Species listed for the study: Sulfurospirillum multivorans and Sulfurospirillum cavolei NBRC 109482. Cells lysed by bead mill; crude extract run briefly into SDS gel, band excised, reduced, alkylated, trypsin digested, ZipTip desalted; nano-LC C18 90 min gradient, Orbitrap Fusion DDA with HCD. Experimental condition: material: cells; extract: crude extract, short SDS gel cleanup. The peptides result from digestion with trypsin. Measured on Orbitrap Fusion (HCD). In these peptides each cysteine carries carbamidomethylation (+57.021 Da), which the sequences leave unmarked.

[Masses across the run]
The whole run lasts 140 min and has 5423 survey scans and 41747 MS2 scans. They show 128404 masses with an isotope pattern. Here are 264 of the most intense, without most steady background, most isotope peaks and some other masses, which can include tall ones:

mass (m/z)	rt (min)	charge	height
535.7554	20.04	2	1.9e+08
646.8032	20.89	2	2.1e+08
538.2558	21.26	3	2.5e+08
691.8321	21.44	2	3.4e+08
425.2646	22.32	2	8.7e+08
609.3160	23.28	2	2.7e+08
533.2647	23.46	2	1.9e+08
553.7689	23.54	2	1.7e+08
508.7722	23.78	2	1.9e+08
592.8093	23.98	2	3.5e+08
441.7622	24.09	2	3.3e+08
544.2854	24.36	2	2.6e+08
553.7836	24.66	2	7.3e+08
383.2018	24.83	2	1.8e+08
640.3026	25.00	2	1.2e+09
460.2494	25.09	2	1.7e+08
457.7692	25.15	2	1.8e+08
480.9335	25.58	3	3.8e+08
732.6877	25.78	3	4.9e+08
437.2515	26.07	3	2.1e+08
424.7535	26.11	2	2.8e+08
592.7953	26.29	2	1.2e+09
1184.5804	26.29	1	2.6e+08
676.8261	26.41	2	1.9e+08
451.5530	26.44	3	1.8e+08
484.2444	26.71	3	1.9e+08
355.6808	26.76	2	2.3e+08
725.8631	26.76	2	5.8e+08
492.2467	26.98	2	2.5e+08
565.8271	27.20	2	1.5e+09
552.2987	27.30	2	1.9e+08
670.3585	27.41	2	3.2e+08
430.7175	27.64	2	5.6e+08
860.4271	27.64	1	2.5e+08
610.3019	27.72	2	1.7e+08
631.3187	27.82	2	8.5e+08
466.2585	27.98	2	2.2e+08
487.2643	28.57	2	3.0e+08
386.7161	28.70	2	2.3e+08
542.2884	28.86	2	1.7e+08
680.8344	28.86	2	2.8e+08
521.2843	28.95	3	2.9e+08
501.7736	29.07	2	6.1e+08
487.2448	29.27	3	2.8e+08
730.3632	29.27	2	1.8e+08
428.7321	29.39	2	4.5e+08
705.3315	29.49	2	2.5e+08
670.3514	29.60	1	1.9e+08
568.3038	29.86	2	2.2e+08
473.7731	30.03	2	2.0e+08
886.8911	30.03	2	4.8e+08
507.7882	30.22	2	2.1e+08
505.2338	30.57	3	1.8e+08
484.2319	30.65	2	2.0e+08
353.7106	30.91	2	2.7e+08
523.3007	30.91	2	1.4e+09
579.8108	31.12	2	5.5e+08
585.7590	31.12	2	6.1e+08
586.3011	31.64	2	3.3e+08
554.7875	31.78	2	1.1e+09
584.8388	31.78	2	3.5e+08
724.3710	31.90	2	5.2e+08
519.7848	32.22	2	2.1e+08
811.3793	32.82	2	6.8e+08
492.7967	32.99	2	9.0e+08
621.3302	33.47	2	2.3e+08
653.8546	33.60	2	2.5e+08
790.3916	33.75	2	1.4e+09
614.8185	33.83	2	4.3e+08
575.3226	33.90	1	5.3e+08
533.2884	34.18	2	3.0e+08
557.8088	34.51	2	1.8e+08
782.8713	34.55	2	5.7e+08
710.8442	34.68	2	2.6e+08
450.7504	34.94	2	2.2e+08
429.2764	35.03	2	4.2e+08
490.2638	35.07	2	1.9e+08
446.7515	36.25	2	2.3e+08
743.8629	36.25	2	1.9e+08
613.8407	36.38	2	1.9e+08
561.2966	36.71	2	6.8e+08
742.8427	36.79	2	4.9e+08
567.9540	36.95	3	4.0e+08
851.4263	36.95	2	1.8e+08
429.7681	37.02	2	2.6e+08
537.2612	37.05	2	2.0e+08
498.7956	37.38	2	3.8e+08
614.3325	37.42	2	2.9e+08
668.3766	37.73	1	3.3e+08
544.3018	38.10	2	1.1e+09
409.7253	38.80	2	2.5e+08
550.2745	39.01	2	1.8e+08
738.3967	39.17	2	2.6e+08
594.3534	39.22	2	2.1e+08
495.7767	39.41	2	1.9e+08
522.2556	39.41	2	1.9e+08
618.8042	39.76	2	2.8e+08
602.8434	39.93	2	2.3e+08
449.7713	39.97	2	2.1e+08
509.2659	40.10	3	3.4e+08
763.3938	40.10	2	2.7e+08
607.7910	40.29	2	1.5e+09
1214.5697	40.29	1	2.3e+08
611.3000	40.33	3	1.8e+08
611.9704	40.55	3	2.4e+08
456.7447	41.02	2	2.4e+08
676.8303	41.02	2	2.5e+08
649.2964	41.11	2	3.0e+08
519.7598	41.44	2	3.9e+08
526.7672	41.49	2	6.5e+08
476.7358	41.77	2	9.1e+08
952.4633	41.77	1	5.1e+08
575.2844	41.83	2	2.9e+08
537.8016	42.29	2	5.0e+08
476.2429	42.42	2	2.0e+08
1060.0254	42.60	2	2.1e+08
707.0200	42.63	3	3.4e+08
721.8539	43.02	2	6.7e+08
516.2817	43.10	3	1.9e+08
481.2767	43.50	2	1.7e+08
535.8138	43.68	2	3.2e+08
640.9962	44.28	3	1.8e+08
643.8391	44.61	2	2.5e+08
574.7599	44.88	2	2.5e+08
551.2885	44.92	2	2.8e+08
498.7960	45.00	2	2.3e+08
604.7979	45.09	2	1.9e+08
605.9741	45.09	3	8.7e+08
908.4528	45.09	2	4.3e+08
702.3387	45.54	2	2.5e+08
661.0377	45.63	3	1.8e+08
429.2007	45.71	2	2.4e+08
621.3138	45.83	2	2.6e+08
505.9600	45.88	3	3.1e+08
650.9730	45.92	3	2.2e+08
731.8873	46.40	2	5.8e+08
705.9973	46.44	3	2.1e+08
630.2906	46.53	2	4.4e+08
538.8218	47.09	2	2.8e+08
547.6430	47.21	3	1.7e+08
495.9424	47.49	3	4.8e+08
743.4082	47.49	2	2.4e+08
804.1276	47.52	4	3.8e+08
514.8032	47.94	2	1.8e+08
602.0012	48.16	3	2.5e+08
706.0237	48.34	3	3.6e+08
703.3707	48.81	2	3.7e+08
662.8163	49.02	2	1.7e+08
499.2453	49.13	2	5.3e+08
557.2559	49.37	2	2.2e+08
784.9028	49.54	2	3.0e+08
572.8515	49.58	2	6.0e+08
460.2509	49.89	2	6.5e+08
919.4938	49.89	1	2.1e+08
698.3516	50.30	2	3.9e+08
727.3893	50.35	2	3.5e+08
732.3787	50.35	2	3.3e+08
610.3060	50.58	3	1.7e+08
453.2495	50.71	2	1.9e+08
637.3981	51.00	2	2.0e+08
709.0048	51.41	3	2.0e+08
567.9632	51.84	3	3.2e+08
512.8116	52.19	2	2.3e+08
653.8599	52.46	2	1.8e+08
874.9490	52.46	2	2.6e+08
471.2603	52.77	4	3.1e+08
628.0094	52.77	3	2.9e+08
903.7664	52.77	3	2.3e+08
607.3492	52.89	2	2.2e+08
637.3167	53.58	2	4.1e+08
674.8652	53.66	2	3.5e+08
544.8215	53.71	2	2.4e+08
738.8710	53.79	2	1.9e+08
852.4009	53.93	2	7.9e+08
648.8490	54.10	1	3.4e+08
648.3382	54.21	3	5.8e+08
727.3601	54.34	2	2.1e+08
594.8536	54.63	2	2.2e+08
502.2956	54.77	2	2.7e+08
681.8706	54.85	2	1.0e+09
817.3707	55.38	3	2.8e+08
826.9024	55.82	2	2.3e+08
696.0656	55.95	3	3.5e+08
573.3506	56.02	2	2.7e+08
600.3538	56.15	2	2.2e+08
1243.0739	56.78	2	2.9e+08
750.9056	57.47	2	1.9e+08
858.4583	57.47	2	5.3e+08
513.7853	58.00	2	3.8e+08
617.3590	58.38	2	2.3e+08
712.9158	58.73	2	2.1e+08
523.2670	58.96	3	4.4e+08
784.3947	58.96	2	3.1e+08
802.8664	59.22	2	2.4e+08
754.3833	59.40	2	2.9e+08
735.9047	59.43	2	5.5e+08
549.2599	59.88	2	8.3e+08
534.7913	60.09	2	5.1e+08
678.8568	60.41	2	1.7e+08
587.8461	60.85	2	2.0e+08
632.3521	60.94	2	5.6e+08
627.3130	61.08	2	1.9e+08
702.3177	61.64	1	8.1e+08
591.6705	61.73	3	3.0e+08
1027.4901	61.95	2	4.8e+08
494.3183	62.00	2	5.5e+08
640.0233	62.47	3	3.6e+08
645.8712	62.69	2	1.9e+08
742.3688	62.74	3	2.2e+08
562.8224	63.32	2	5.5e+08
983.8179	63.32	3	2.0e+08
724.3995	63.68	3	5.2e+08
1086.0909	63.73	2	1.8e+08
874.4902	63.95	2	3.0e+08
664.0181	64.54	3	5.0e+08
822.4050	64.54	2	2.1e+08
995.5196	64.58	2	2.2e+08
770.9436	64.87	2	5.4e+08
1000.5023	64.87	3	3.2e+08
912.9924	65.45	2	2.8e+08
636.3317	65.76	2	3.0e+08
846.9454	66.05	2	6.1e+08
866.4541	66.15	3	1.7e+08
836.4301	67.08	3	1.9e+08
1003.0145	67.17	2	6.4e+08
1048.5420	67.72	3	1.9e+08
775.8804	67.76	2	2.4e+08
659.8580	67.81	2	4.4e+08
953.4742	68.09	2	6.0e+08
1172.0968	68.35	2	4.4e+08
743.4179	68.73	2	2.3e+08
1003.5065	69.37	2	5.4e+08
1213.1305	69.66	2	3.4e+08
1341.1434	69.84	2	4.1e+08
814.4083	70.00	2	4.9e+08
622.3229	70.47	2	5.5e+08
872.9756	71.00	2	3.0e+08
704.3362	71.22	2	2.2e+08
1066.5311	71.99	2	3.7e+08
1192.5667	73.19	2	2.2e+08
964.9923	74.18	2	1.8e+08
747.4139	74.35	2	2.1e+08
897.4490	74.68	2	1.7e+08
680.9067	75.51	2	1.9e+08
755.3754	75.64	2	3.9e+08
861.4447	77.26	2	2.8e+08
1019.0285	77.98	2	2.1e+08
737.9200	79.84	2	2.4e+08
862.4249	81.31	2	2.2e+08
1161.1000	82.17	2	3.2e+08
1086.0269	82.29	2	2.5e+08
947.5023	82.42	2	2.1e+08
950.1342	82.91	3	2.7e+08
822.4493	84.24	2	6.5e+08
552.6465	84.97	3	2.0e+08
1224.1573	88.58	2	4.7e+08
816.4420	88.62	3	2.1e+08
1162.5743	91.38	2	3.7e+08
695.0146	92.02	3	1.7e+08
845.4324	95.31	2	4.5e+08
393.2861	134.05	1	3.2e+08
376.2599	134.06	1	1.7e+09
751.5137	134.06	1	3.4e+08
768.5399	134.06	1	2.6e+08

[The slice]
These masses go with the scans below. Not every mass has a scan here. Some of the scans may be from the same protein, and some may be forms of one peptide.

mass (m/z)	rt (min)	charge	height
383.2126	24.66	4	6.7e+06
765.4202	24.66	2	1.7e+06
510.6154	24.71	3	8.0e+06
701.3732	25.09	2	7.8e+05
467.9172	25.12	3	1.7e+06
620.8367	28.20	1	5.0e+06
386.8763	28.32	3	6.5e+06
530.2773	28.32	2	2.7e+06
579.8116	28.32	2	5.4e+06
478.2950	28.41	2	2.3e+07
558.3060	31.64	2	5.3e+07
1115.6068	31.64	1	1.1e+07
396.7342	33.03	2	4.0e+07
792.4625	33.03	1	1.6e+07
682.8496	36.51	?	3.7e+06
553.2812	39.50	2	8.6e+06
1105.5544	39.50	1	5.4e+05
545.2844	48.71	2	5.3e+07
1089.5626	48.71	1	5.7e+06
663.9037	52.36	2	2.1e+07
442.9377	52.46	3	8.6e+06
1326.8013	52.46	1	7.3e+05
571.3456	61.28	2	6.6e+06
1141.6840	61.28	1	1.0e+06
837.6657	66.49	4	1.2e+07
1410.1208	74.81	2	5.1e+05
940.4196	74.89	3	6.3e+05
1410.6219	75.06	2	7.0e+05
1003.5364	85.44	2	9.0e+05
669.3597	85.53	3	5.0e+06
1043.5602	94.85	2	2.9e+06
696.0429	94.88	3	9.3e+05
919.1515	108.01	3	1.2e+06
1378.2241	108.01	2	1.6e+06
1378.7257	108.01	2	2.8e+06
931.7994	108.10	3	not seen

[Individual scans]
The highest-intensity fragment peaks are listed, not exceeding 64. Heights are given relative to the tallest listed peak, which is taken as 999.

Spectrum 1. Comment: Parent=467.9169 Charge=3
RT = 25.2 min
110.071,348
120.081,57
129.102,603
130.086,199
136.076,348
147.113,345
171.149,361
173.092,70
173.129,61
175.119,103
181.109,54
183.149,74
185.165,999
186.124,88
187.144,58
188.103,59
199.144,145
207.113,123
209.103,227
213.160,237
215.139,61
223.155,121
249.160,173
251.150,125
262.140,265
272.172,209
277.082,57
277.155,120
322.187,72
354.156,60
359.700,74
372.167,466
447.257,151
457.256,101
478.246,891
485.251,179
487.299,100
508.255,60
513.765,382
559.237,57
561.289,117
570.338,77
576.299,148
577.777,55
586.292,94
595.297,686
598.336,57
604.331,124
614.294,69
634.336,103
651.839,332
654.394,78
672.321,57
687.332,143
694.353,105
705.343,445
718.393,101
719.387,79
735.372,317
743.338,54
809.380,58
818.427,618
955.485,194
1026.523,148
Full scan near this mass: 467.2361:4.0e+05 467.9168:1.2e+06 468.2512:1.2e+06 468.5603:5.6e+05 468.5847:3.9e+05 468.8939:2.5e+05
Proposed sequence: VLYAHIEEGKDK
Posterior probability: 99%
Annotation: 110.071 imm. H, 129.102 y1-H2O, 130.086 y1-NH3, 136.076 imm. Y, 147.113 y1, 181.109 AH-CO internal, 185.165 a2, 186.124 GK internal, 209.103 AH internal, 213.160 b2, 223.155 HI-CO internal, 249.160 LY-CO internal, 251.150 HI internal, 262.140 y2, 277.155 LY internal, 322.187 AHI internal, 372.167 YAH internal, 447.257 b4, 478.246 b8++, 485.251 LYAH internal, 513.765 y9++, 576.299 y5, 586.292 y10-H2O++, 595.297 y10++, 651.839 y11++, 687.332 y6-H2O, 705.343 y6, 818.427 y7, 955.485 b8, 1026.523 y9

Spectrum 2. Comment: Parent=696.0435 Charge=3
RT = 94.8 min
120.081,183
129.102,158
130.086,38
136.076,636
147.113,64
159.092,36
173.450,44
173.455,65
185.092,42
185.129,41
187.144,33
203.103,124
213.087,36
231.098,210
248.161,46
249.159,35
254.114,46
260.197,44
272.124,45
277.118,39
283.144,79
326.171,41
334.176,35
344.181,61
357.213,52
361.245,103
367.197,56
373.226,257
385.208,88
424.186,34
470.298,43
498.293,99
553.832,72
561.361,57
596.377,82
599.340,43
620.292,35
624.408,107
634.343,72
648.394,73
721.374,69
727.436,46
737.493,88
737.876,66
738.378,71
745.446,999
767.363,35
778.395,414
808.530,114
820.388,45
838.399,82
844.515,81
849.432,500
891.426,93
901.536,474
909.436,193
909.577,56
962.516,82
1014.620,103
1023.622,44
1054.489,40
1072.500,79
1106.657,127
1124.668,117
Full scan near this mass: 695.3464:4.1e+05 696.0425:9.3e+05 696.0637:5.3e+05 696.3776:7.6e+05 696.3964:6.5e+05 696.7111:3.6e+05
Proposed sequence: TEIFEFAAYLGVPSSILTK
Posterior probability: 99%
Annotation: 120.081 imm. F, 129.102 y1-H2O, 130.086 y1-NH3, 136.076 imm. Y, 147.113 y1, 185.092 PS internal, 203.103 a2, 213.087 b2-H2O, 231.098 b2, 248.161 y2, 254.114 PSS-H2O internal, 272.124 PSS internal, 277.118 FE internal, 326.171 b3-H2O, 334.176 YLG internal, 344.181 b3, 361.245 y3, 373.226 y7++, 385.208 PSSI internal, 424.186 FEF internal, 498.293 PSSIL internal, 561.361 y5, 599.340 PSSILT internal, 620.292 b5, 648.394 y6, 727.436 y7-H2O, 745.446 y7, 767.363 b6, 820.388 b7-H2O, 838.399 b7, 844.515 y8, 891.426 b8-H2O, 901.536 y9, 909.436 b8, 1014.620 y10, 1054.489 b9-H2O, 1072.500 b9

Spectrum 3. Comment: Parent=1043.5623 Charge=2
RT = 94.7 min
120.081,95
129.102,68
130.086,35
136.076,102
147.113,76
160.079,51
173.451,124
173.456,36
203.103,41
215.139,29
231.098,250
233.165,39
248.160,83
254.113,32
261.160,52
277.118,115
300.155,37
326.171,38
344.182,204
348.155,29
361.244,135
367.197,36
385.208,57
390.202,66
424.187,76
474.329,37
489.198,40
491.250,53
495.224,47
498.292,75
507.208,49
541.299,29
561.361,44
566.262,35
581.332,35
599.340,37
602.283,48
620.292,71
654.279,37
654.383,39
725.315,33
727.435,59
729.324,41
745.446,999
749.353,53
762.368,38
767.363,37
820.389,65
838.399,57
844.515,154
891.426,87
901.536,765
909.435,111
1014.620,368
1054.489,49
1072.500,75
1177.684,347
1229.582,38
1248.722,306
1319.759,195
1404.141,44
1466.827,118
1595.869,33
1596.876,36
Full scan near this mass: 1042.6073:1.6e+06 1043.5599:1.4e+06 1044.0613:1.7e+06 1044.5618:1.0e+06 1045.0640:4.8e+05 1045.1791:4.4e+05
Same neutral mass as scan 2, in a different charge state and at about the same time. Shared peaks include that scan's y1, y2, y3, y5, y7, y8, y9 and y10.
Proposed sequence: TEIFEFAAYLGVPSSILTK
Posterior probability: 99%
Annotation: 120.081 imm. F, 129.102 y1-H2O, 130.086 y1-NH3, 136.076 imm. Y, 147.113 y1, 203.103 a2, 215.139 LT internal, 231.098 b2, 233.165 IF-CO internal, 248.160 y2, 261.160 IF internal, 277.118 FE internal, 326.171 b3-H2O, 344.182 b3, 348.155 EFA internal, 361.244 y3, 385.208 PSSI internal, 390.202 EIF internal, 424.187 FEF internal, 474.329 y4, 491.250 b4, 495.224 FEFA internal, 498.292 PSSIL internal, 561.361 y5, 599.340 PSSILT internal, 602.283 b5-H2O, 620.292 b5, 727.435 y7-H2O, 745.446 y7, 749.353 b6-H2O, 767.363 b6, 820.389 b7-H2O, 838.399 b7, 844.515 y8, 891.426 b8-H2O, 901.536 y9, 909.435 b8, 1014.620 y10, 1054.489 b9-H2O, 1072.500 b9, 1177.684 y11, 1248.722 y12, 1319.759 y13, 1466.827 y14, 1595.869 y15, 1596.876 y15 iso1

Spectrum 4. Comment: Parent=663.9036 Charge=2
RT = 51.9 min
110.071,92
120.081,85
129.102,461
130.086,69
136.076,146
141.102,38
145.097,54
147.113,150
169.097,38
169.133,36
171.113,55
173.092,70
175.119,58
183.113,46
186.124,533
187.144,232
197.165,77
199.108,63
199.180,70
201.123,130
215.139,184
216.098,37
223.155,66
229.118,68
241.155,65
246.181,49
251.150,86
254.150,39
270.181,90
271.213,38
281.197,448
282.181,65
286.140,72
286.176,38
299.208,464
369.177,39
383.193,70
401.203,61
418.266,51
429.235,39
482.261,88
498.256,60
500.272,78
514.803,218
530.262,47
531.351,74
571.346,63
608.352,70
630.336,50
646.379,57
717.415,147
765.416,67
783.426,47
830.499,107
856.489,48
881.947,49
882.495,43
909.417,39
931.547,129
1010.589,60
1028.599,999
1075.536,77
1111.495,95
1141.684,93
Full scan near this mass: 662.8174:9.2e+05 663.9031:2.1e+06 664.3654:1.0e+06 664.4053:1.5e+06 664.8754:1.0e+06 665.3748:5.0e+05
Proposed sequence: GKLPTIADLTAVK
Posterior probability: 99%
Annotation: 129.102 y1-H2O, 130.086 y1-NH3, 145.097 TA-CO internal, 147.113 y1, 169.097 b2-NH3, 171.113 AV internal, 173.092 TA internal, 186.124 b2, 187.144 TI-CO internal, 199.108 PT internal, 201.123 DL-CO internal, 215.139 TI internal, 229.118 DL internal, 246.181 y2, 271.213 a3, 281.197 b3-H2O, 282.181 b3-NH3, 286.176 TIA internal, 299.208 b3, 401.203 TIAD internal, 418.266 y4, 498.256 PTIAD internal, 514.803 y10++, 531.351 y5, 571.346 y11++, 646.379 y6, 717.415 y7, 830.499 y8, 931.547 y9, 1010.589 b10, 1028.599 y10, 1141.684 y11

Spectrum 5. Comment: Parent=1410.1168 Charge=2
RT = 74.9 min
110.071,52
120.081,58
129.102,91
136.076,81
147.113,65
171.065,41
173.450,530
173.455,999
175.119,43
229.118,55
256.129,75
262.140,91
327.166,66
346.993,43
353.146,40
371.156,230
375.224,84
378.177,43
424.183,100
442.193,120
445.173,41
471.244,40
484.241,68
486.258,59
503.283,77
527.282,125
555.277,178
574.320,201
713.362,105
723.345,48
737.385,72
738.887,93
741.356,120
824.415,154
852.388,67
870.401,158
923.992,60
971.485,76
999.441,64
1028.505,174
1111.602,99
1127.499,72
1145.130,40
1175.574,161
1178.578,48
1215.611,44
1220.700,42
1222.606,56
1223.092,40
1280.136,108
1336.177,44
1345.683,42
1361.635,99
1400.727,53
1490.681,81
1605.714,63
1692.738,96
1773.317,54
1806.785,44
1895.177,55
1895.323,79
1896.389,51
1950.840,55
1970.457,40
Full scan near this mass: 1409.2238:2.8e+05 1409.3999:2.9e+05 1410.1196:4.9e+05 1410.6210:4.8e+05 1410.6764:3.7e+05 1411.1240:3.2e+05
Proposed sequence: APSADLWEEQSDEGEFGFSYAQIDK
Posterior probability: 99%
Annotation: 120.081 imm. F, 129.102 y1-H2O, 136.076 imm. Y, 147.113 y1, 229.118 DL internal, 256.129 b3, 262.140 y2, 327.166 b4, 371.156 PSAD internal, 375.224 y3, 424.183 b5-H2O, 442.193 b5, 445.173 WEE internal, 484.241 PSADL internal, 486.258 y4-NH3, 503.283 y4, 527.282 a6, 555.277 b6, 574.320 y5, 713.362 a7, 723.345 b7-H2O, 737.385 y6, 741.356 b7, 824.415 y7, 852.388 b8-H2O, 870.401 b8, 971.485 y8, 999.441 b9, 1028.505 y9, 1127.499 b10, 1175.574 y10, 1361.635 y12, 1490.681 y13, 1605.714 y14, 1692.738 y15

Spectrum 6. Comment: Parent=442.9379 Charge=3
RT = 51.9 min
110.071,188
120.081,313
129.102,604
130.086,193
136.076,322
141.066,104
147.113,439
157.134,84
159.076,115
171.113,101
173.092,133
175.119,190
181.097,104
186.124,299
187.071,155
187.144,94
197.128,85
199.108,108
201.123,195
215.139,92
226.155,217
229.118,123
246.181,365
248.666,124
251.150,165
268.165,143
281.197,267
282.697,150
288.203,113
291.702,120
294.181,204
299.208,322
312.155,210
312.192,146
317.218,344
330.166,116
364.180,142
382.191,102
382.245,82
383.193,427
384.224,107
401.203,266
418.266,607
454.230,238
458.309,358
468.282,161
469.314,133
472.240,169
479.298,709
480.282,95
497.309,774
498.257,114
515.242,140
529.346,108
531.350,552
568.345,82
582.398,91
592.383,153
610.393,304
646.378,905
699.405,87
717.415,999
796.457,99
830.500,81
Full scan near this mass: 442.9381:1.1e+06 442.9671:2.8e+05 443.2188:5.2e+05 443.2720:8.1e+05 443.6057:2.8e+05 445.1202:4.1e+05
Same neutral mass as scan 4, in a different charge state and at about the same time. The peaks in common include that scan's b3, y1, y2, y4, y5, y6, y7 and y8.
Proposed sequence: GKLPTIADLTAVK
Posterior probability: 99%
Annotation: 129.102 y1-H2O, 130.086 y1-NH3, 147.113 y1, 159.076 AD-CO internal, 171.113 AV internal, 173.092 TA internal, 181.097 PT-H2O internal, 186.124 b2, 187.071 AD internal, 187.144 TI-CO internal, 197.128 TI-H2O internal, 199.108 PT internal, 201.123 y4-NH3++, 215.139 TI internal, 229.118 DL internal, 246.181 y2, 281.197 b3-H2O, 294.181 LPT-H2O internal, 299.208 b3, 312.155 DLT-H2O internal, 312.192 LPT internal, 317.218 y3, 330.166 DLT internal, 401.203 TIAD internal, 418.266 y4, 469.314 a5, 479.298 b5-H2O, 480.282 b5-NH3, 497.309 b5, 498.257 PTIAD internal, 531.350 y5, 582.398 a6, 592.383 b6-H2O, 610.393 b6, 646.378 y6, 699.405 y7-H2O, 717.415 y7, 796.457 b8, 830.500 y8

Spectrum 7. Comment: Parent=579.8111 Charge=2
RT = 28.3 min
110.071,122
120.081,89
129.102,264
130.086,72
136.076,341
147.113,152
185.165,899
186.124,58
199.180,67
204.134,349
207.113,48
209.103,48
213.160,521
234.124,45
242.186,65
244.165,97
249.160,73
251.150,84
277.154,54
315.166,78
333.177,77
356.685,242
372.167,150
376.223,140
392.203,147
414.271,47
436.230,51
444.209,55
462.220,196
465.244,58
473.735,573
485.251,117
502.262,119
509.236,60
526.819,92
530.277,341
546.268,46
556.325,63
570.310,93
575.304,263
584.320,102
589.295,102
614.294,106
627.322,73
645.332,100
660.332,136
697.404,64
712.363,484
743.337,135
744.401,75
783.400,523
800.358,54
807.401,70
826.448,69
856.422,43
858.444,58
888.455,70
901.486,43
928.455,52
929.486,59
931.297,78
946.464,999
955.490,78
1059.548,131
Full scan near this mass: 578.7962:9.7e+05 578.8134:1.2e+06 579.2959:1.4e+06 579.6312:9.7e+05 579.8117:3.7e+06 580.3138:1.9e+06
Against scan 1, the neutral mass is about 243.12 Da lighter. Shared peaks include that scan's b2, b8 and y1. Moved by the same mass, divided by the ion's charge: scan 1's y5 to 333.177 (y3 here), y6 to 462.220 (y4 here), y7 to 575.304 (y5 here), y9 to 783.400 (y7 here), y9++ to 392.203 (y7++ here).
Proposed sequence: VLYAHIEEGK
Posterior probability: 99%
Annotation: 110.071 imm. H, 129.102 y1-H2O, 130.086 y1-NH3, 136.076 imm. Y, 147.113 y1, 185.165 a2, 186.124 y2-H2O, 204.134 y2, 209.103 AH internal, 213.160 b2, 249.160 LY-CO internal, 251.150 HI internal, 277.154 LY internal, 315.166 y3-H2O, 333.177 y3, 356.685 y6++, 372.167 YAH internal, 376.223 b3, 392.203 y7++, 444.209 y4-H2O, 462.220 y4, 473.735 y8++, 485.251 LYAH internal, 509.236 HIEE internal, 530.277 y9++, 556.325 a5, 575.304 y5, 584.320 b5, 697.404 b6, 712.363 y6, 783.400 y7, 826.448 b7, 928.455 y8-H2O, 946.464 y8, 955.490 b8, 1059.548 y9

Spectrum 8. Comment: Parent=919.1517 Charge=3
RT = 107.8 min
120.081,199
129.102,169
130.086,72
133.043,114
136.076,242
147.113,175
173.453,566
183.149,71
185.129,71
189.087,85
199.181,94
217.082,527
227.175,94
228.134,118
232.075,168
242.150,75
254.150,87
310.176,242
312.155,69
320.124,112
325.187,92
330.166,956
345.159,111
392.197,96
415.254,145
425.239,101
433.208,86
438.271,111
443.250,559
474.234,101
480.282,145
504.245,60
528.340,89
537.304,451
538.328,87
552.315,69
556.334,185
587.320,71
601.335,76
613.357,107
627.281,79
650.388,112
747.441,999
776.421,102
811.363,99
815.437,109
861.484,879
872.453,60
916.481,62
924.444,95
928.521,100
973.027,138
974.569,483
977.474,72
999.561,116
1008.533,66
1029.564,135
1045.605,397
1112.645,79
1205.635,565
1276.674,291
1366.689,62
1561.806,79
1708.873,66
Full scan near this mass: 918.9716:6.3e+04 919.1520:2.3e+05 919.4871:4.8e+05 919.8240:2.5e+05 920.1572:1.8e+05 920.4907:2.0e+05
Proposed sequence: SEILLGYGTIFGDLACAINPIGGLYK
Posterior probability: 99%
Annotation: 120.081 imm. F, 129.102 y1-H2O, 130.086 y1-NH3, 133.043 imm. C(cam), 136.076 imm. Y, 147.113 y1, 185.129 LA internal, 189.087 a2, 199.181 IL-CO internal, 217.082 b2, 227.175 IL internal, 228.134 IN internal, 232.075 AC internal, 310.176 y2, 312.155 b3-H2O, 320.124 FGD internal, 325.187 INP internal, 330.166 b3, 345.159 LAC internal, 415.254 a4, 425.239 b4-H2O, 433.208 IFGD internal, 438.271 INPI internal, 443.250 b4, 480.282 y4, 528.340 a5, 537.304 y5, 538.328 b5-H2O, 556.334 b5, 601.335 PIGGLY internal, 613.357 b6, 650.388 y6, 747.441 y7, 776.421 b7, 815.437 b8-H2O, 861.484 y8, 916.481 b9-H2O, 974.569 y9, 1029.564 b10-H2O, 1045.605 y10, 1205.635 y11, 1276.674 y12, 1366.689 b13, 1561.806 y15, 1708.873 y16

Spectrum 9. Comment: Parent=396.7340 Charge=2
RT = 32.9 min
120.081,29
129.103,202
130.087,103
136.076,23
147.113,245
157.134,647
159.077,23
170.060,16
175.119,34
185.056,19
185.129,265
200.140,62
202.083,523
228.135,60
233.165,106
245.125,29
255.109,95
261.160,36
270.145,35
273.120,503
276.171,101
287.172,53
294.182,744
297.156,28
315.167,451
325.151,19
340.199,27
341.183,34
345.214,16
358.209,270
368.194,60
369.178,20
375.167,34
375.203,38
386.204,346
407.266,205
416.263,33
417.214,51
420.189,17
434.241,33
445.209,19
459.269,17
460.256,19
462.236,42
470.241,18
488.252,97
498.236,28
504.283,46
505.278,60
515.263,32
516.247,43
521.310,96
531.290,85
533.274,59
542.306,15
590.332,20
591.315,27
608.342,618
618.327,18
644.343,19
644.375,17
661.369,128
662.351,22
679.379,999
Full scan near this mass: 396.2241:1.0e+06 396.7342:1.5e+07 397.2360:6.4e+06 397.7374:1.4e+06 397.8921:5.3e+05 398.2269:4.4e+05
Proposed sequence: IASNLFK
Posterior probability: 99%
Annotation: 120.081 imm. F, 129.103 y1-H2O, 130.087 y1-NH3, 147.113 y1, 157.134 a2, 159.077 AS internal, 185.129 b2, 200.140 NL-CO internal, 202.083 SN internal, 228.135 NL internal, 255.109 ASN-H2O internal, 261.160 y4++, 273.120 ASN internal, 276.171 y2-H2O, 294.182 y2, 297.156 SNL-H2O internal, 315.167 SNL internal, 358.209 a4, 368.194 b4-H2O, 369.178 b4-NH3, 375.203 NLF internal, 386.204 b4, 407.266 y3, 462.236 SNLF internal, 504.283 y4-NH3, 521.310 y4, 590.332 y5-H2O, 591.315 y5-NH3, 608.342 y5, 661.369 y6-H2O, 662.351 y6-NH3, 679.379 y6

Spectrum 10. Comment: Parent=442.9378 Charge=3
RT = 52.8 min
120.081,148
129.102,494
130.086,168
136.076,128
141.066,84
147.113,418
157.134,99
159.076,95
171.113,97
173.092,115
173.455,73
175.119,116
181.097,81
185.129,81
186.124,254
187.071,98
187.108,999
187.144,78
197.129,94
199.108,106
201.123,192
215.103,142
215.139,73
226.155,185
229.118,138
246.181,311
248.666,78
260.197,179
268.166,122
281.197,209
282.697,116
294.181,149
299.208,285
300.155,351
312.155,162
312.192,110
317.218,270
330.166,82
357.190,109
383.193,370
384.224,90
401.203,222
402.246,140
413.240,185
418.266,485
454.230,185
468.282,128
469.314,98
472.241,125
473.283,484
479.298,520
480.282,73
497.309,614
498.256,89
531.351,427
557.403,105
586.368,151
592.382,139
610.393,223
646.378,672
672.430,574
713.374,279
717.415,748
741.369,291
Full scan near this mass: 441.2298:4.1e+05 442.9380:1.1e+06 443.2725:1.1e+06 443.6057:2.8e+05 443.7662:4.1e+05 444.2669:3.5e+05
Same precursor as scan 6. Recurring here: scan 6's b6, y1, y2, y3, y4, y5, y6 and y7.
Proposed sequence: GKLPTIADLTAVK
Posterior probability: 99%
Annotation: 129.102 y1-H2O, 130.086 y1-NH3, 147.113 y1, 157.134 IA-CO internal, 159.076 AD-CO internal, 171.113 AV internal, 173.092 TA internal, 181.097 PT-H2O internal, 185.129 IA internal, 186.124 b2, 187.071 AD internal, 187.144 TI-CO internal, 197.129 TI-H2O internal, 199.108 PT internal, 201.123 y4-NH3++, 215.139 TI internal, 229.118 DL internal, 246.181 y2, 281.197 b3-H2O, 294.181 LPT-H2O internal, 299.208 b3, 300.155 IAD internal, 312.155 DLT-H2O internal, 312.192 LPT internal, 317.218 y3, 330.166 DLT internal, 401.203 TIAD internal, 413.240 IADL internal, 418.266 y4, 469.314 a5, 479.298 b5-H2O, 480.282 b5-NH3, 497.309 b5, 498.256 PTIAD internal, 531.351 y5, 592.382 b6-H2O, 610.393 b6, 646.378 y6, 717.415 y7

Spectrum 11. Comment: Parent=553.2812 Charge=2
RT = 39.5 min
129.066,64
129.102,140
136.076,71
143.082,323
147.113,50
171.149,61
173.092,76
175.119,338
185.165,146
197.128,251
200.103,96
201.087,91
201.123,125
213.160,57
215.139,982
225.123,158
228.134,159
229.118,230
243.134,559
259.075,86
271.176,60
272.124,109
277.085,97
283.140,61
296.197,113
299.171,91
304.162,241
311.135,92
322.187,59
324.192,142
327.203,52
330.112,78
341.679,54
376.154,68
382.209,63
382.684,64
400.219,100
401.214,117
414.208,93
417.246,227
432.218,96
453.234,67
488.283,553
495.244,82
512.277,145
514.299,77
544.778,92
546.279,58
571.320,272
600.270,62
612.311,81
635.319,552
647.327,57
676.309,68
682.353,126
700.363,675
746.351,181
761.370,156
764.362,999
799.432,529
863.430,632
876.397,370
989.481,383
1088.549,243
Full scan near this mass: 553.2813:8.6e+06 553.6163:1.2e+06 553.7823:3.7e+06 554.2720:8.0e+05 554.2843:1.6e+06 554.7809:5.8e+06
Proposed sequence: ELVEM(+15.99)ALER
Posterior probability: 99%
Annotation: 175.119 y1, 185.165 LV-CO internal, 201.123 VE-CO internal, 213.160 LV internal, 215.139 a2, 225.123 b2-H2O, 229.118 VE internal, 243.134 b2, 259.075 EM(+15.99)-H2O internal, 277.085 EM(+15.99) internal, 304.162 y2, 324.192 b3-H2O, 376.154 VEM(+15.99) internal, 382.684 y6++, 400.219 y3-NH3, 417.246 y3, 432.218 y7++, 453.234 b4-H2O, 488.283 y4, 571.320 y5-CH4SO, 600.270 b5-H2O, 635.319 y5, 700.363 y6-CH4SO, 746.351 y6-H2O, 764.362 y6, 799.432 y7-CH4SO, 863.430 y7

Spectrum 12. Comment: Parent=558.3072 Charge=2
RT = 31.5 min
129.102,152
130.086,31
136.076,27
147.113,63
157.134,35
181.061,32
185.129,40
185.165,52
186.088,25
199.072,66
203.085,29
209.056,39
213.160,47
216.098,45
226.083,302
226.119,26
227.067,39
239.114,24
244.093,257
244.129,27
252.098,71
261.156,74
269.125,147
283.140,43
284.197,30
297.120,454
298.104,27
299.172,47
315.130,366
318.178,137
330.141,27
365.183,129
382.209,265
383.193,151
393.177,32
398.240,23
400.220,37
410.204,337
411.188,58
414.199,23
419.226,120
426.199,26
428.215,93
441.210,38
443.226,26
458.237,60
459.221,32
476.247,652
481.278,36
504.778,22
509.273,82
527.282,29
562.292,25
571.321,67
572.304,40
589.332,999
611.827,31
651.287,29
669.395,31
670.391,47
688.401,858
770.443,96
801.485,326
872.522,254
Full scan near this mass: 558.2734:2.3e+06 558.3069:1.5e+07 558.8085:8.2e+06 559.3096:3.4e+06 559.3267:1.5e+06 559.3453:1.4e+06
Proposed sequence: ENALVLGTGNK
Posterior probability: 99%
Annotation: 129.102 y1-H2O, 130.086 y1-NH3, 147.113 y1, 157.134 AL-CO internal, 185.129 AL internal, 185.165 LV-CO internal, 186.088 NA internal, 213.160 LV internal, 216.098 a2, 226.083 b2-H2O, 227.067 b2-NH3, 244.093 b2, 244.129 y2-NH3, 261.156 y2, 284.197 ALV internal, 297.120 b3-H2O, 298.104 b3-NH3, 299.172 NAL internal, 315.130 b3, 318.178 y3, 330.141 GTGN internal, 398.240 NALV internal, 400.220 a4, 410.204 b4-H2O, 411.188 b4-NH3, 419.226 y4, 428.215 b4, 458.237 y5-H2O, 459.221 y5-NH3, 476.247 y5, 509.273 b5-H2O, 527.282 b5, 571.321 y6-H2O, 572.304 y6-NH3, 589.332 y6, 670.391 y7-H2O, 688.401 y7, 801.485 y8, 872.522 y9

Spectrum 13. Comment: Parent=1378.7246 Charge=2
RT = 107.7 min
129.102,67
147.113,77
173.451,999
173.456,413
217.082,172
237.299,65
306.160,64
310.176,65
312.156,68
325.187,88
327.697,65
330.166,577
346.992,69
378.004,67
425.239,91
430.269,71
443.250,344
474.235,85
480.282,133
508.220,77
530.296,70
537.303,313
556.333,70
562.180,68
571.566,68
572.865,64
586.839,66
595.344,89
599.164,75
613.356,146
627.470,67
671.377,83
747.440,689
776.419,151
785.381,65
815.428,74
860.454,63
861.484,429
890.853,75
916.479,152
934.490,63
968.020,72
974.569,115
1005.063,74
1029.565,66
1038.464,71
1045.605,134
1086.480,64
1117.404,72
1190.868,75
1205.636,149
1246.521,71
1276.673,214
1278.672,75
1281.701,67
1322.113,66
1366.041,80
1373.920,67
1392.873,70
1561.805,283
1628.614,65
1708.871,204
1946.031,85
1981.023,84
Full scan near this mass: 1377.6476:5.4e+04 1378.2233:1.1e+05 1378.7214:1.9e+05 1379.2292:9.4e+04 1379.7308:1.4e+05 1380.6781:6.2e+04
Proposed sequence: SEILLGYGTIFGDLACAINPIGGLYK with an M+1 precursor
Posterior probability: 99%
Annotation: 129.102 y1-H2O, 147.113 y1, 217.082 b2, 310.176 y2, 312.156 b3-H2O, 325.187 INP internal, 330.166 b3, 425.239 b4-H2O, 443.250 b4, 480.282 y4, 537.303 y5, 556.333 b5, 595.344 b6-H2O, 613.356 b6, 747.440 y7, 776.419 b7, 815.428 b8-H2O, 861.484 y8, 916.479 b9-H2O, 934.490 b9, 974.569 y9, 1029.565 b10-H2O, 1045.605 y10, 1205.636 y11, 1276.673 y12, 1561.805 y15, 1708.871 y16

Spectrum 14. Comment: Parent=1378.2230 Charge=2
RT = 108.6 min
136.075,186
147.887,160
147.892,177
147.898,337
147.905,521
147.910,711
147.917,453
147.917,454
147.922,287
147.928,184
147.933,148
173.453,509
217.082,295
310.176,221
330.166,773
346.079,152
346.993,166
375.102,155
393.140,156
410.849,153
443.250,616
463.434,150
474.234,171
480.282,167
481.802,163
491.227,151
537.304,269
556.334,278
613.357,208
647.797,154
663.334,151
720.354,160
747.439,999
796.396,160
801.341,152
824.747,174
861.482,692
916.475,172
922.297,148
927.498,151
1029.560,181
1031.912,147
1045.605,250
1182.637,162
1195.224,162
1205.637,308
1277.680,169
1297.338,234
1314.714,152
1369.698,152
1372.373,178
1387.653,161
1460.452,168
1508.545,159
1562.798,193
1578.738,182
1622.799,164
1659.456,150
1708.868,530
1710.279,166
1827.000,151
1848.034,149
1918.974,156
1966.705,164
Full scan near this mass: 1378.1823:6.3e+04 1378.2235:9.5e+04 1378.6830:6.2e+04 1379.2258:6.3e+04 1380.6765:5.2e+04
Same neutral mass as scan 8, in a different charge state. Recurring here: scan 8's y2, y4, y5, y7, y8, y10, y11 and y16.
Proposed sequence: SEILLGYGTIFGDLACAINPIGGLYK
Posterior probability: 99%
Annotation: 136.075 imm. Y, 217.082 b2, 310.176 y2, 330.166 b3, 443.250 b4, 480.282 y4, 537.304 y5, 556.334 b5, 613.357 b6, 747.439 y7, 861.482 y8, 916.475 b9-H2O, 1029.560 b10-H2O, 1045.605 y10, 1205.637 y11, 1369.698 precursor-NH3++, 1708.868 y16

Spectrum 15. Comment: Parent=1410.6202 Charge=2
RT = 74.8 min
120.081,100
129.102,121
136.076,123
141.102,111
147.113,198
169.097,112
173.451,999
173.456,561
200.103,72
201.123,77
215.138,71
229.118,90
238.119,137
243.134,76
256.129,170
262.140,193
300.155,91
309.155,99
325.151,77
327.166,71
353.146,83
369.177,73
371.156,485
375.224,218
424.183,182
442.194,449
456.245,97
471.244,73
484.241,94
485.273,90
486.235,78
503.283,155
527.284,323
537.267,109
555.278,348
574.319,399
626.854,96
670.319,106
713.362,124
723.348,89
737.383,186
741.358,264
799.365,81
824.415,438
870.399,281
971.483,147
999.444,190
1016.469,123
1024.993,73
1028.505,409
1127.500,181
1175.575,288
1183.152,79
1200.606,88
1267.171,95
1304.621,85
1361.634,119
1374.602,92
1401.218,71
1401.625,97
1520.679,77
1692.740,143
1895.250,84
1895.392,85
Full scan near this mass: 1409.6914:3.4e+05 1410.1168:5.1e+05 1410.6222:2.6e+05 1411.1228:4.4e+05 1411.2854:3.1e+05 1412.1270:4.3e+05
Proposed sequence: APSADLWEEQSDEGEFGFSYAQIDK with an M+1 precursor
Posterior probability: 99%
Annotation: 120.081 imm. F, 129.102 y1-H2O, 136.076 imm. Y, 141.102 a2, 147.113 y1, 169.097 b2, 200.103 AQ internal, 201.123 DL-CO internal, 229.118 DL internal, 238.119 b3-H2O, 256.129 b3, 262.140 y2, 300.155 ADL internal, 309.155 b4-H2O, 327.166 b4, 371.156 PSAD internal, 375.224 y3, 424.183 b5-H2O, 442.194 b5, 484.241 PSADL internal, 485.273 y4-H2O, 486.235 ADLW internal, 503.283 y4, 527.284 a6, 537.267 b6-H2O, 555.278 b6, 574.319 y5, 670.319 PSADLW internal, 713.362 a7, 723.348 b7-H2O, 737.383 y6, 741.358 b7, 824.415 y7, 870.399 b8, 971.483 y8, 999.444 b9, 1028.505 y9, 1127.500 b10, 1175.575 y10, 1304.621 y11, 1361.634 y12, 1374.602 y24++, 1692.740 y15

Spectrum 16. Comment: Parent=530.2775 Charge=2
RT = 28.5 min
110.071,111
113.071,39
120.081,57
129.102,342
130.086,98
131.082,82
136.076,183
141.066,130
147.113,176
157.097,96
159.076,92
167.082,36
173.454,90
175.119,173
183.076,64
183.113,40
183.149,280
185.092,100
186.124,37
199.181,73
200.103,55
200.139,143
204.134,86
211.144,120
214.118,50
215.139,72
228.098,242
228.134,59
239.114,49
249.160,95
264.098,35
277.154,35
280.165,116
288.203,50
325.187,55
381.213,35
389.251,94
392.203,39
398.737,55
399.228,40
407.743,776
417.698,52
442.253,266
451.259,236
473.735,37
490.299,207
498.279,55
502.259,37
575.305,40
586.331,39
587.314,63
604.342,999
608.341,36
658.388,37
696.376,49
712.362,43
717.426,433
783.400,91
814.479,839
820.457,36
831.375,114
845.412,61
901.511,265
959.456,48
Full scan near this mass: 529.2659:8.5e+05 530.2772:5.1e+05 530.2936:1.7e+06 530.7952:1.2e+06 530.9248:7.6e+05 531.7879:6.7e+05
Against scan 7, the neutral mass is about 99.07 Da lighter. The two peak together, so the shorter may have broken off the longer in the ion source. The peaks in common include scan 7's y1, y2, y5, y6, y7, y7++ and y8++. Shifted by that mass: that scan's b3 to 277.154 (b2 here).
Proposed sequence: LYAHIEEGK
Posterior probability: 90%
Annotation: 110.071 imm. H, 129.102 y1-H2O, 130.086 y1-NH3, 136.076 imm. Y, 147.113 y1, 186.124 y2-H2O, 204.134 y2, 249.160 a2, 277.154 b2, 392.203 y7++, 473.735 y8++, 575.305 y5, 712.362 y6, 783.400 y7

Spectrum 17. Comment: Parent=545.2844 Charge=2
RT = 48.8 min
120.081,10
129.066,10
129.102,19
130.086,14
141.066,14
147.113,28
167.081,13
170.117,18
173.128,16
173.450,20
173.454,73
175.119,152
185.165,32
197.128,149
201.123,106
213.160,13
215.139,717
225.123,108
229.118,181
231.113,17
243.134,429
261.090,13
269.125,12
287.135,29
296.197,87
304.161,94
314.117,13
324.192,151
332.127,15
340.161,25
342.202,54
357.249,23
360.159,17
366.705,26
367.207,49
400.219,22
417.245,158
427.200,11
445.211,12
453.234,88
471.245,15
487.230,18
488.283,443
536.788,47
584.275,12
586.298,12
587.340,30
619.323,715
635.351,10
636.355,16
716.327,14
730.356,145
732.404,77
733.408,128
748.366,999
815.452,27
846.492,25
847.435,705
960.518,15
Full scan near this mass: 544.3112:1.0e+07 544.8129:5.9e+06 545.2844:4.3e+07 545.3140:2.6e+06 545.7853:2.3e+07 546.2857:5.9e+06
Compared with scan 11, this peptide measures about 15.99 Da lighter. Recurring here: that scan's b2, y1, y2, y3 and y4. Moved by the same mass: scan 11's y5 to 619.323, y6 to 748.366, y7 to 847.435.
Proposed sequence: ELVEMALER
Posterior probability: 99%
Annotation: 175.119 y1, 185.165 LV-CO internal, 201.123 VE-CO internal, 213.160 LV internal, 215.139 a2, 225.123 b2-H2O, 229.118 VE internal, 243.134 b2, 261.090 EM internal, 287.135 y2-NH3, 304.161 y2, 314.117 EMA-H2O internal, 324.192 b3-H2O, 332.127 EMA internal, 342.202 b3, 360.159 VEM internal, 400.219 y3-NH3, 417.245 y3, 445.211 EMAL internal, 453.234 b4-H2O, 471.245 b4, 488.283 y4, 584.275 b5-H2O, 619.323 y5, 730.356 y6-H2O, 748.366 y6, 847.435 y7, 960.518 y8

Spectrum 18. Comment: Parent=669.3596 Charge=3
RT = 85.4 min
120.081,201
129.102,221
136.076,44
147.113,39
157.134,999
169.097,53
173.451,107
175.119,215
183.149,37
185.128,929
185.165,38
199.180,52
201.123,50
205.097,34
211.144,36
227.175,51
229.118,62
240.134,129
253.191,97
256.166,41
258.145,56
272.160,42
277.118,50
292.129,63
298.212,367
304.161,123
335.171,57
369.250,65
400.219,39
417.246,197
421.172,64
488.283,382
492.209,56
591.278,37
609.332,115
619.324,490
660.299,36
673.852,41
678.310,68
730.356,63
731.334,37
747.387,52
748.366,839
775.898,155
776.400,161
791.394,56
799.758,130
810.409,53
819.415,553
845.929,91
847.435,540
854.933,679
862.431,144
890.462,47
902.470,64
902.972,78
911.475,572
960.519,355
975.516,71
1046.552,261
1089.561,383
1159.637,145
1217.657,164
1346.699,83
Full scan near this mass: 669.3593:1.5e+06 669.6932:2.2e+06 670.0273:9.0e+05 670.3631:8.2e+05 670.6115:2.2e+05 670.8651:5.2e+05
Relative to scan 17, the neutral mass is about 916.50 Da heavier. Recurring here: scan 17's y1, y2, y3, y4, y5, y6, y7 and y8. Moved by the same mass: scan 17's b2 to 1159.637 (b11 here).
Proposed sequence: ALLASGFEKELVEMALER
Posterior probability: 99%
Annotation: 120.081 imm. F, 157.134 a2, 175.119 y1, 185.128 b2, 199.180 LL-CO internal, 201.123 VE-CO internal, 205.097 GF internal, 227.175 LL internal, 229.118 VE internal, 240.134 EK-H2O internal, 258.145 EK internal, 272.160 LAS internal, 277.118 FE internal, 292.129 SGF internal, 298.212 b3, 304.161 y2, 369.250 b4, 400.219 y3-NH3, 417.246 y3, 421.172 SGFE internal, 488.283 y4, 609.332 y10++, 619.324 y5, 673.852 y11++, 730.356 y6-H2O, 731.334 y6-NH3, 747.387 y12++, 748.366 y6, 775.898 y13++, 776.400 y13++ iso1, 810.409 y14-H2O++, 819.415 y14++, 845.929 y15-H2O++, 847.435 y7, 854.933 y15++, 902.470 y16-H2O++, 902.972 y16-H2O++ iso1, 911.475 y16++, 960.519 y8, 1046.552 b10, 1089.561 y9, 1159.637 b11, 1217.657 y10, 1346.699 y11

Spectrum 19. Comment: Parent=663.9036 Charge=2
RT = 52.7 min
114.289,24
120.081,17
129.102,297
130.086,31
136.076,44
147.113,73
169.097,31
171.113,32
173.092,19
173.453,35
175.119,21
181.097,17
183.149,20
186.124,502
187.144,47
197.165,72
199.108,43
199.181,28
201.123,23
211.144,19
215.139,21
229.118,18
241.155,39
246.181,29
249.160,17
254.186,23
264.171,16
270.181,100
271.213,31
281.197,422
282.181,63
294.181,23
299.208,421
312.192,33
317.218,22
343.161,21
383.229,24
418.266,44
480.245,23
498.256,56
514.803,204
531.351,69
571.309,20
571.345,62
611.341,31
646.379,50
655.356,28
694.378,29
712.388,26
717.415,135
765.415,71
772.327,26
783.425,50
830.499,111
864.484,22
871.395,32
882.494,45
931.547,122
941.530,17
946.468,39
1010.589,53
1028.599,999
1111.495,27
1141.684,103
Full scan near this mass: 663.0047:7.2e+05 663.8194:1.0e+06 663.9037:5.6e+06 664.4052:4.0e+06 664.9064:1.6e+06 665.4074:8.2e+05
Same precursor as scan 4. Recurring here: scan 4's y6, y7, y8, y9, y10, y10++, y11 and y11++.
Proposed sequence: GKLPTIADLTAVK
Posterior probability: 99%
Annotation: 129.102 y1-H2O, 130.086 y1-NH3, 147.113 y1, 169.097 b2-NH3, 171.113 AV internal, 173.092 TA internal, 181.097 PT-H2O internal, 183.149 LP-CO internal, 186.124 b2, 187.144 TI-CO internal, 199.108 PT internal, 201.123 DL-CO internal, 211.144 LP internal, 215.139 TI internal, 229.118 DL internal, 246.181 y2, 271.213 a3, 281.197 b3-H2O, 282.181 b3-NH3, 294.181 LPT-H2O internal, 299.208 b3, 312.192 LPT internal, 317.218 y3, 383.229 PTIA internal, 418.266 y4, 498.256 PTIAD internal, 514.803 y10++, 531.351 y5, 571.345 y11++, 611.341 PTIADL internal, 646.379 y6, 717.415 y7, 830.499 y8, 931.547 y9, 1010.589 b10, 1028.599 y10, 1141.684 y11

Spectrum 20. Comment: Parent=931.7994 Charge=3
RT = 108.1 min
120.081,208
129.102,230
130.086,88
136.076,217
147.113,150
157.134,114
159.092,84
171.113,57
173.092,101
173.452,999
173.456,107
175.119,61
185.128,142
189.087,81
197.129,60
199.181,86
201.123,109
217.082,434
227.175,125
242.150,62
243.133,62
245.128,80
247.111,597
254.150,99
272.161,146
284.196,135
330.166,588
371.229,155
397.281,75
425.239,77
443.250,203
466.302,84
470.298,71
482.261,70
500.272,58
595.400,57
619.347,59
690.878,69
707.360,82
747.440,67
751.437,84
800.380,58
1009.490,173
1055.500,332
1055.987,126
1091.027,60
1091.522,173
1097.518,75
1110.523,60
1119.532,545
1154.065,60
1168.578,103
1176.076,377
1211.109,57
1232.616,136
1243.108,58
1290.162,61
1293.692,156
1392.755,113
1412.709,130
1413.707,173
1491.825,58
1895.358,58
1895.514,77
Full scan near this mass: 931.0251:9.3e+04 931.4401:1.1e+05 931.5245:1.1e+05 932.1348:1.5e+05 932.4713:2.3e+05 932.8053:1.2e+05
Proposed sequence: SEILLGYGTIFGDLACAINPIGGLYK + a calcium ion in place of two protons (+37.947 Da) (site open)
Posterior probability: 40%
Annotation: 120.081 imm. F, 129.102 y1-H2O, 130.086 y1-NH3, 136.076 imm. Y, 147.113 y1, 189.087 a2, 217.082 b2, 254.150 GTI-H2O internal, 272.161 GTI internal, 284.196 LLG internal, 330.166 b3, 397.281 ILLG internal, 425.239 b4-H2O, 443.250 b4, 747.440 y7, 800.380 y15++, 1009.490 y19++, 1091.027 y20++, 1110.523 y21-H2O++, 1119.532 y21++, 1176.076 y22++, 1232.616 y23++

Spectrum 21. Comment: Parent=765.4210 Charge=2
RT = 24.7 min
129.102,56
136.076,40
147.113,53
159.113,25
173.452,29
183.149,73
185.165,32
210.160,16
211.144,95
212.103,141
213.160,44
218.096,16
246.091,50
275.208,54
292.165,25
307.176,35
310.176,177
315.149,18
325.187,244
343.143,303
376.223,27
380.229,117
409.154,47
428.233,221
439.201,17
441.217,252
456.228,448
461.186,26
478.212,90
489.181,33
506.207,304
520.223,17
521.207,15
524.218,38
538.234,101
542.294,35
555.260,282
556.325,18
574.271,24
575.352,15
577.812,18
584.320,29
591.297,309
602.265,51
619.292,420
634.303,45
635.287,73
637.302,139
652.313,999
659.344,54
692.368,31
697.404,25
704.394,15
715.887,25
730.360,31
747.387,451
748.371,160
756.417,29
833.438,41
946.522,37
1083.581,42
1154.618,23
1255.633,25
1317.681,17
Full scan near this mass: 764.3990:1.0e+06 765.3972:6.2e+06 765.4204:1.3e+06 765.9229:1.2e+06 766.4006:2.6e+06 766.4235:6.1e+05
Relative to scan 1, this peptide measures about 128.10 Da heavier. The peaks in common include that scan's b2 and y1. Moved by the same mass, divided by the ion's charge: scan 1's y5 to 704.394 (y6 here), y6 to 833.438 (y7 here), y7 to 946.522 (y8 here), y9 to 1154.618 (y10 here), y9++ to 577.812 (y10++ here).
Proposed sequence: VLYAHIEEGKDKK
Posterior probability: 90%
Annotation: 129.102 y1-H2O, 136.076 imm. Y, 147.113 y1, 185.165 a2, 213.160 b2, 275.208 y2, 376.223 b3, 542.294 y9++, 556.325 a5, 575.352 y5, 577.812 y10++, 584.320 b5, 659.344 y11++, 692.368 b12++, 697.404 b6, 704.394 y6, 715.887 y12++, 756.417 precursor-H2O++, 833.438 y7, 946.522 y8, 1083.581 y9, 1154.618 y10, 1255.633 b11, 1317.681 y11

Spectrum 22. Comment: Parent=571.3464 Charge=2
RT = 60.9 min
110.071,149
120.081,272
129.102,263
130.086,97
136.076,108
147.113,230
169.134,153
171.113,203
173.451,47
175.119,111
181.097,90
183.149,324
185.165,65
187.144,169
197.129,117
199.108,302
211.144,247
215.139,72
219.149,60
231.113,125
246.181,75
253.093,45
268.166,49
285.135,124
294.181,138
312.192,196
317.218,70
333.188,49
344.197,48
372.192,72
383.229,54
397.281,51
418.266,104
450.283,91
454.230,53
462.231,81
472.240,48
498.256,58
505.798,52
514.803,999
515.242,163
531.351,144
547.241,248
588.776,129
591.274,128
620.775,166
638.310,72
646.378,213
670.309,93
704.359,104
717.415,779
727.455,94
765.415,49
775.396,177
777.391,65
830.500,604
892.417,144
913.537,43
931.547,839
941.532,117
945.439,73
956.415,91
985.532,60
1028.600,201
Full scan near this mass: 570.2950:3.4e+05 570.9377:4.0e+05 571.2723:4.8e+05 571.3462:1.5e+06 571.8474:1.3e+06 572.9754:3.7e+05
Relative to scan 10, this peptide measures about 185.11 Da lighter. Shared peaks include scan 10's y1, y2, y3, y4, y5, y6 and y7. Shifted by that mass: scan 10's b5 to 312.192 (b3 here).
Proposed sequence: LPTIADLTAVK
Posterior probability: 99%
Annotation: 129.102 y1-H2O, 130.086 y1-NH3, 147.113 y1, 171.113 AV internal, 181.097 PT-H2O internal, 183.149 a2, 187.144 TI-CO internal, 197.129 TI-H2O internal, 199.108 PT internal, 211.144 b2, 215.139 TI internal, 246.181 y2, 294.181 b3-H2O, 312.192 b3, 317.218 y3, 383.229 PTIA internal, 418.266 y4, 498.256 PTIAD internal, 505.798 y10-H2O++, 514.803 y10++, 531.351 y5, 646.378 y6, 717.415 y7, 830.500 y8, 913.537 y9-H2O, 931.547 y9, 1028.600 y10

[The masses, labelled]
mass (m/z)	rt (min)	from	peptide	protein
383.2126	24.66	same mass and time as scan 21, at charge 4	VLYAHIEEGKDKK	nadE
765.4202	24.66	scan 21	VLYAHIEEGKDKK	nadE
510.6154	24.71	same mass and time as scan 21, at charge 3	VLYAHIEEGKDKK	nadE
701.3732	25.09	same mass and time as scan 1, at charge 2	VLYAHIEEGKDK	nadE
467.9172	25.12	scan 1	VLYAHIEEGKDK	nadE
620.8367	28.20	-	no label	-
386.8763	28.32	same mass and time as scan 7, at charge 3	VLYAHIEEGK	nadE
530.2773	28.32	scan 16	LYAHIEEGK	nadE
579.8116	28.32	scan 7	VLYAHIEEGK	nadE
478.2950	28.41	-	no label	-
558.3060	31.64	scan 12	ENALVLGTGNK	nadE
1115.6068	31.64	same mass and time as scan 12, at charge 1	ENALVLGTGNK	nadE
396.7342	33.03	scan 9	IASNLFK	nadE
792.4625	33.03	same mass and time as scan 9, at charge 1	IASNLFK	nadE
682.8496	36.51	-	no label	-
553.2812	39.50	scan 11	ELVEM(+15.99)ALER	nadE
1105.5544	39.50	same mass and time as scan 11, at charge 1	ELVEM(+15.99)ALER	nadE
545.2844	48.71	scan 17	ELVEMALER	nadE
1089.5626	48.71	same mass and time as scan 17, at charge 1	ELVEMALER	nadE
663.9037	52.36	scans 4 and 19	GKLPTIADLTAVK	nadE
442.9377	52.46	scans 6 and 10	GKLPTIADLTAVK	nadE
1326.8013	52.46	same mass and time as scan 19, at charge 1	GKLPTIADLTAVK	nadE
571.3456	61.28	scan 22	LPTIADLTAVK	nadE
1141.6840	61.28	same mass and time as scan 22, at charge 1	LPTIADLTAVK	nadE
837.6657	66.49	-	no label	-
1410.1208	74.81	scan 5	APSADLWEEQSDEGEFGFSYAQIDK	nadE
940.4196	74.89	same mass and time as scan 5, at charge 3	APSADLWEEQSDEGEFGFSYAQIDK	nadE
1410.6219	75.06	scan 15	APSADLWEEQSDEGEFGFSYAQIDK with an M+1 precursor	nadE
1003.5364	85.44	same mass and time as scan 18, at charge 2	ALLASGFEKELVEMALER	nadE
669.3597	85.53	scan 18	ALLASGFEKELVEMALER	nadE
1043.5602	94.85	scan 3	TEIFEFAAYLGVPSSILTK	nadE
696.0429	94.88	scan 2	TEIFEFAAYLGVPSSILTK	nadE
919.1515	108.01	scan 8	SEILLGYGTIFGDLACAINPIGGLYK	nadE
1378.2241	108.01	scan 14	SEILLGYGTIFGDLACAINPIGGLYK	nadE
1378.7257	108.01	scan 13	SEILLGYGTIFGDLACAINPIGGLYK with an M+1 precursor	nadE
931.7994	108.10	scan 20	SEILLGYGTIFGDLACAINPIGGLYK with a calcium ion in place of two protons (+37.947 Da) (unlocalised) (only a guess)	nadE, if the peptide is right

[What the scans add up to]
- Scans 1, 2, 3, 4, 5, 6, 7, 8, 9, 10, 11, 12, 13, 14, 15, 16, 17, 18, 19, 21 and 22: 13 peptides of NH(3)-dependent NAD(+) synthetase (nadE, A0AA86AMJ9). These scans cover residues 124-255 of its 255 residues. Scan 20 may belong here too.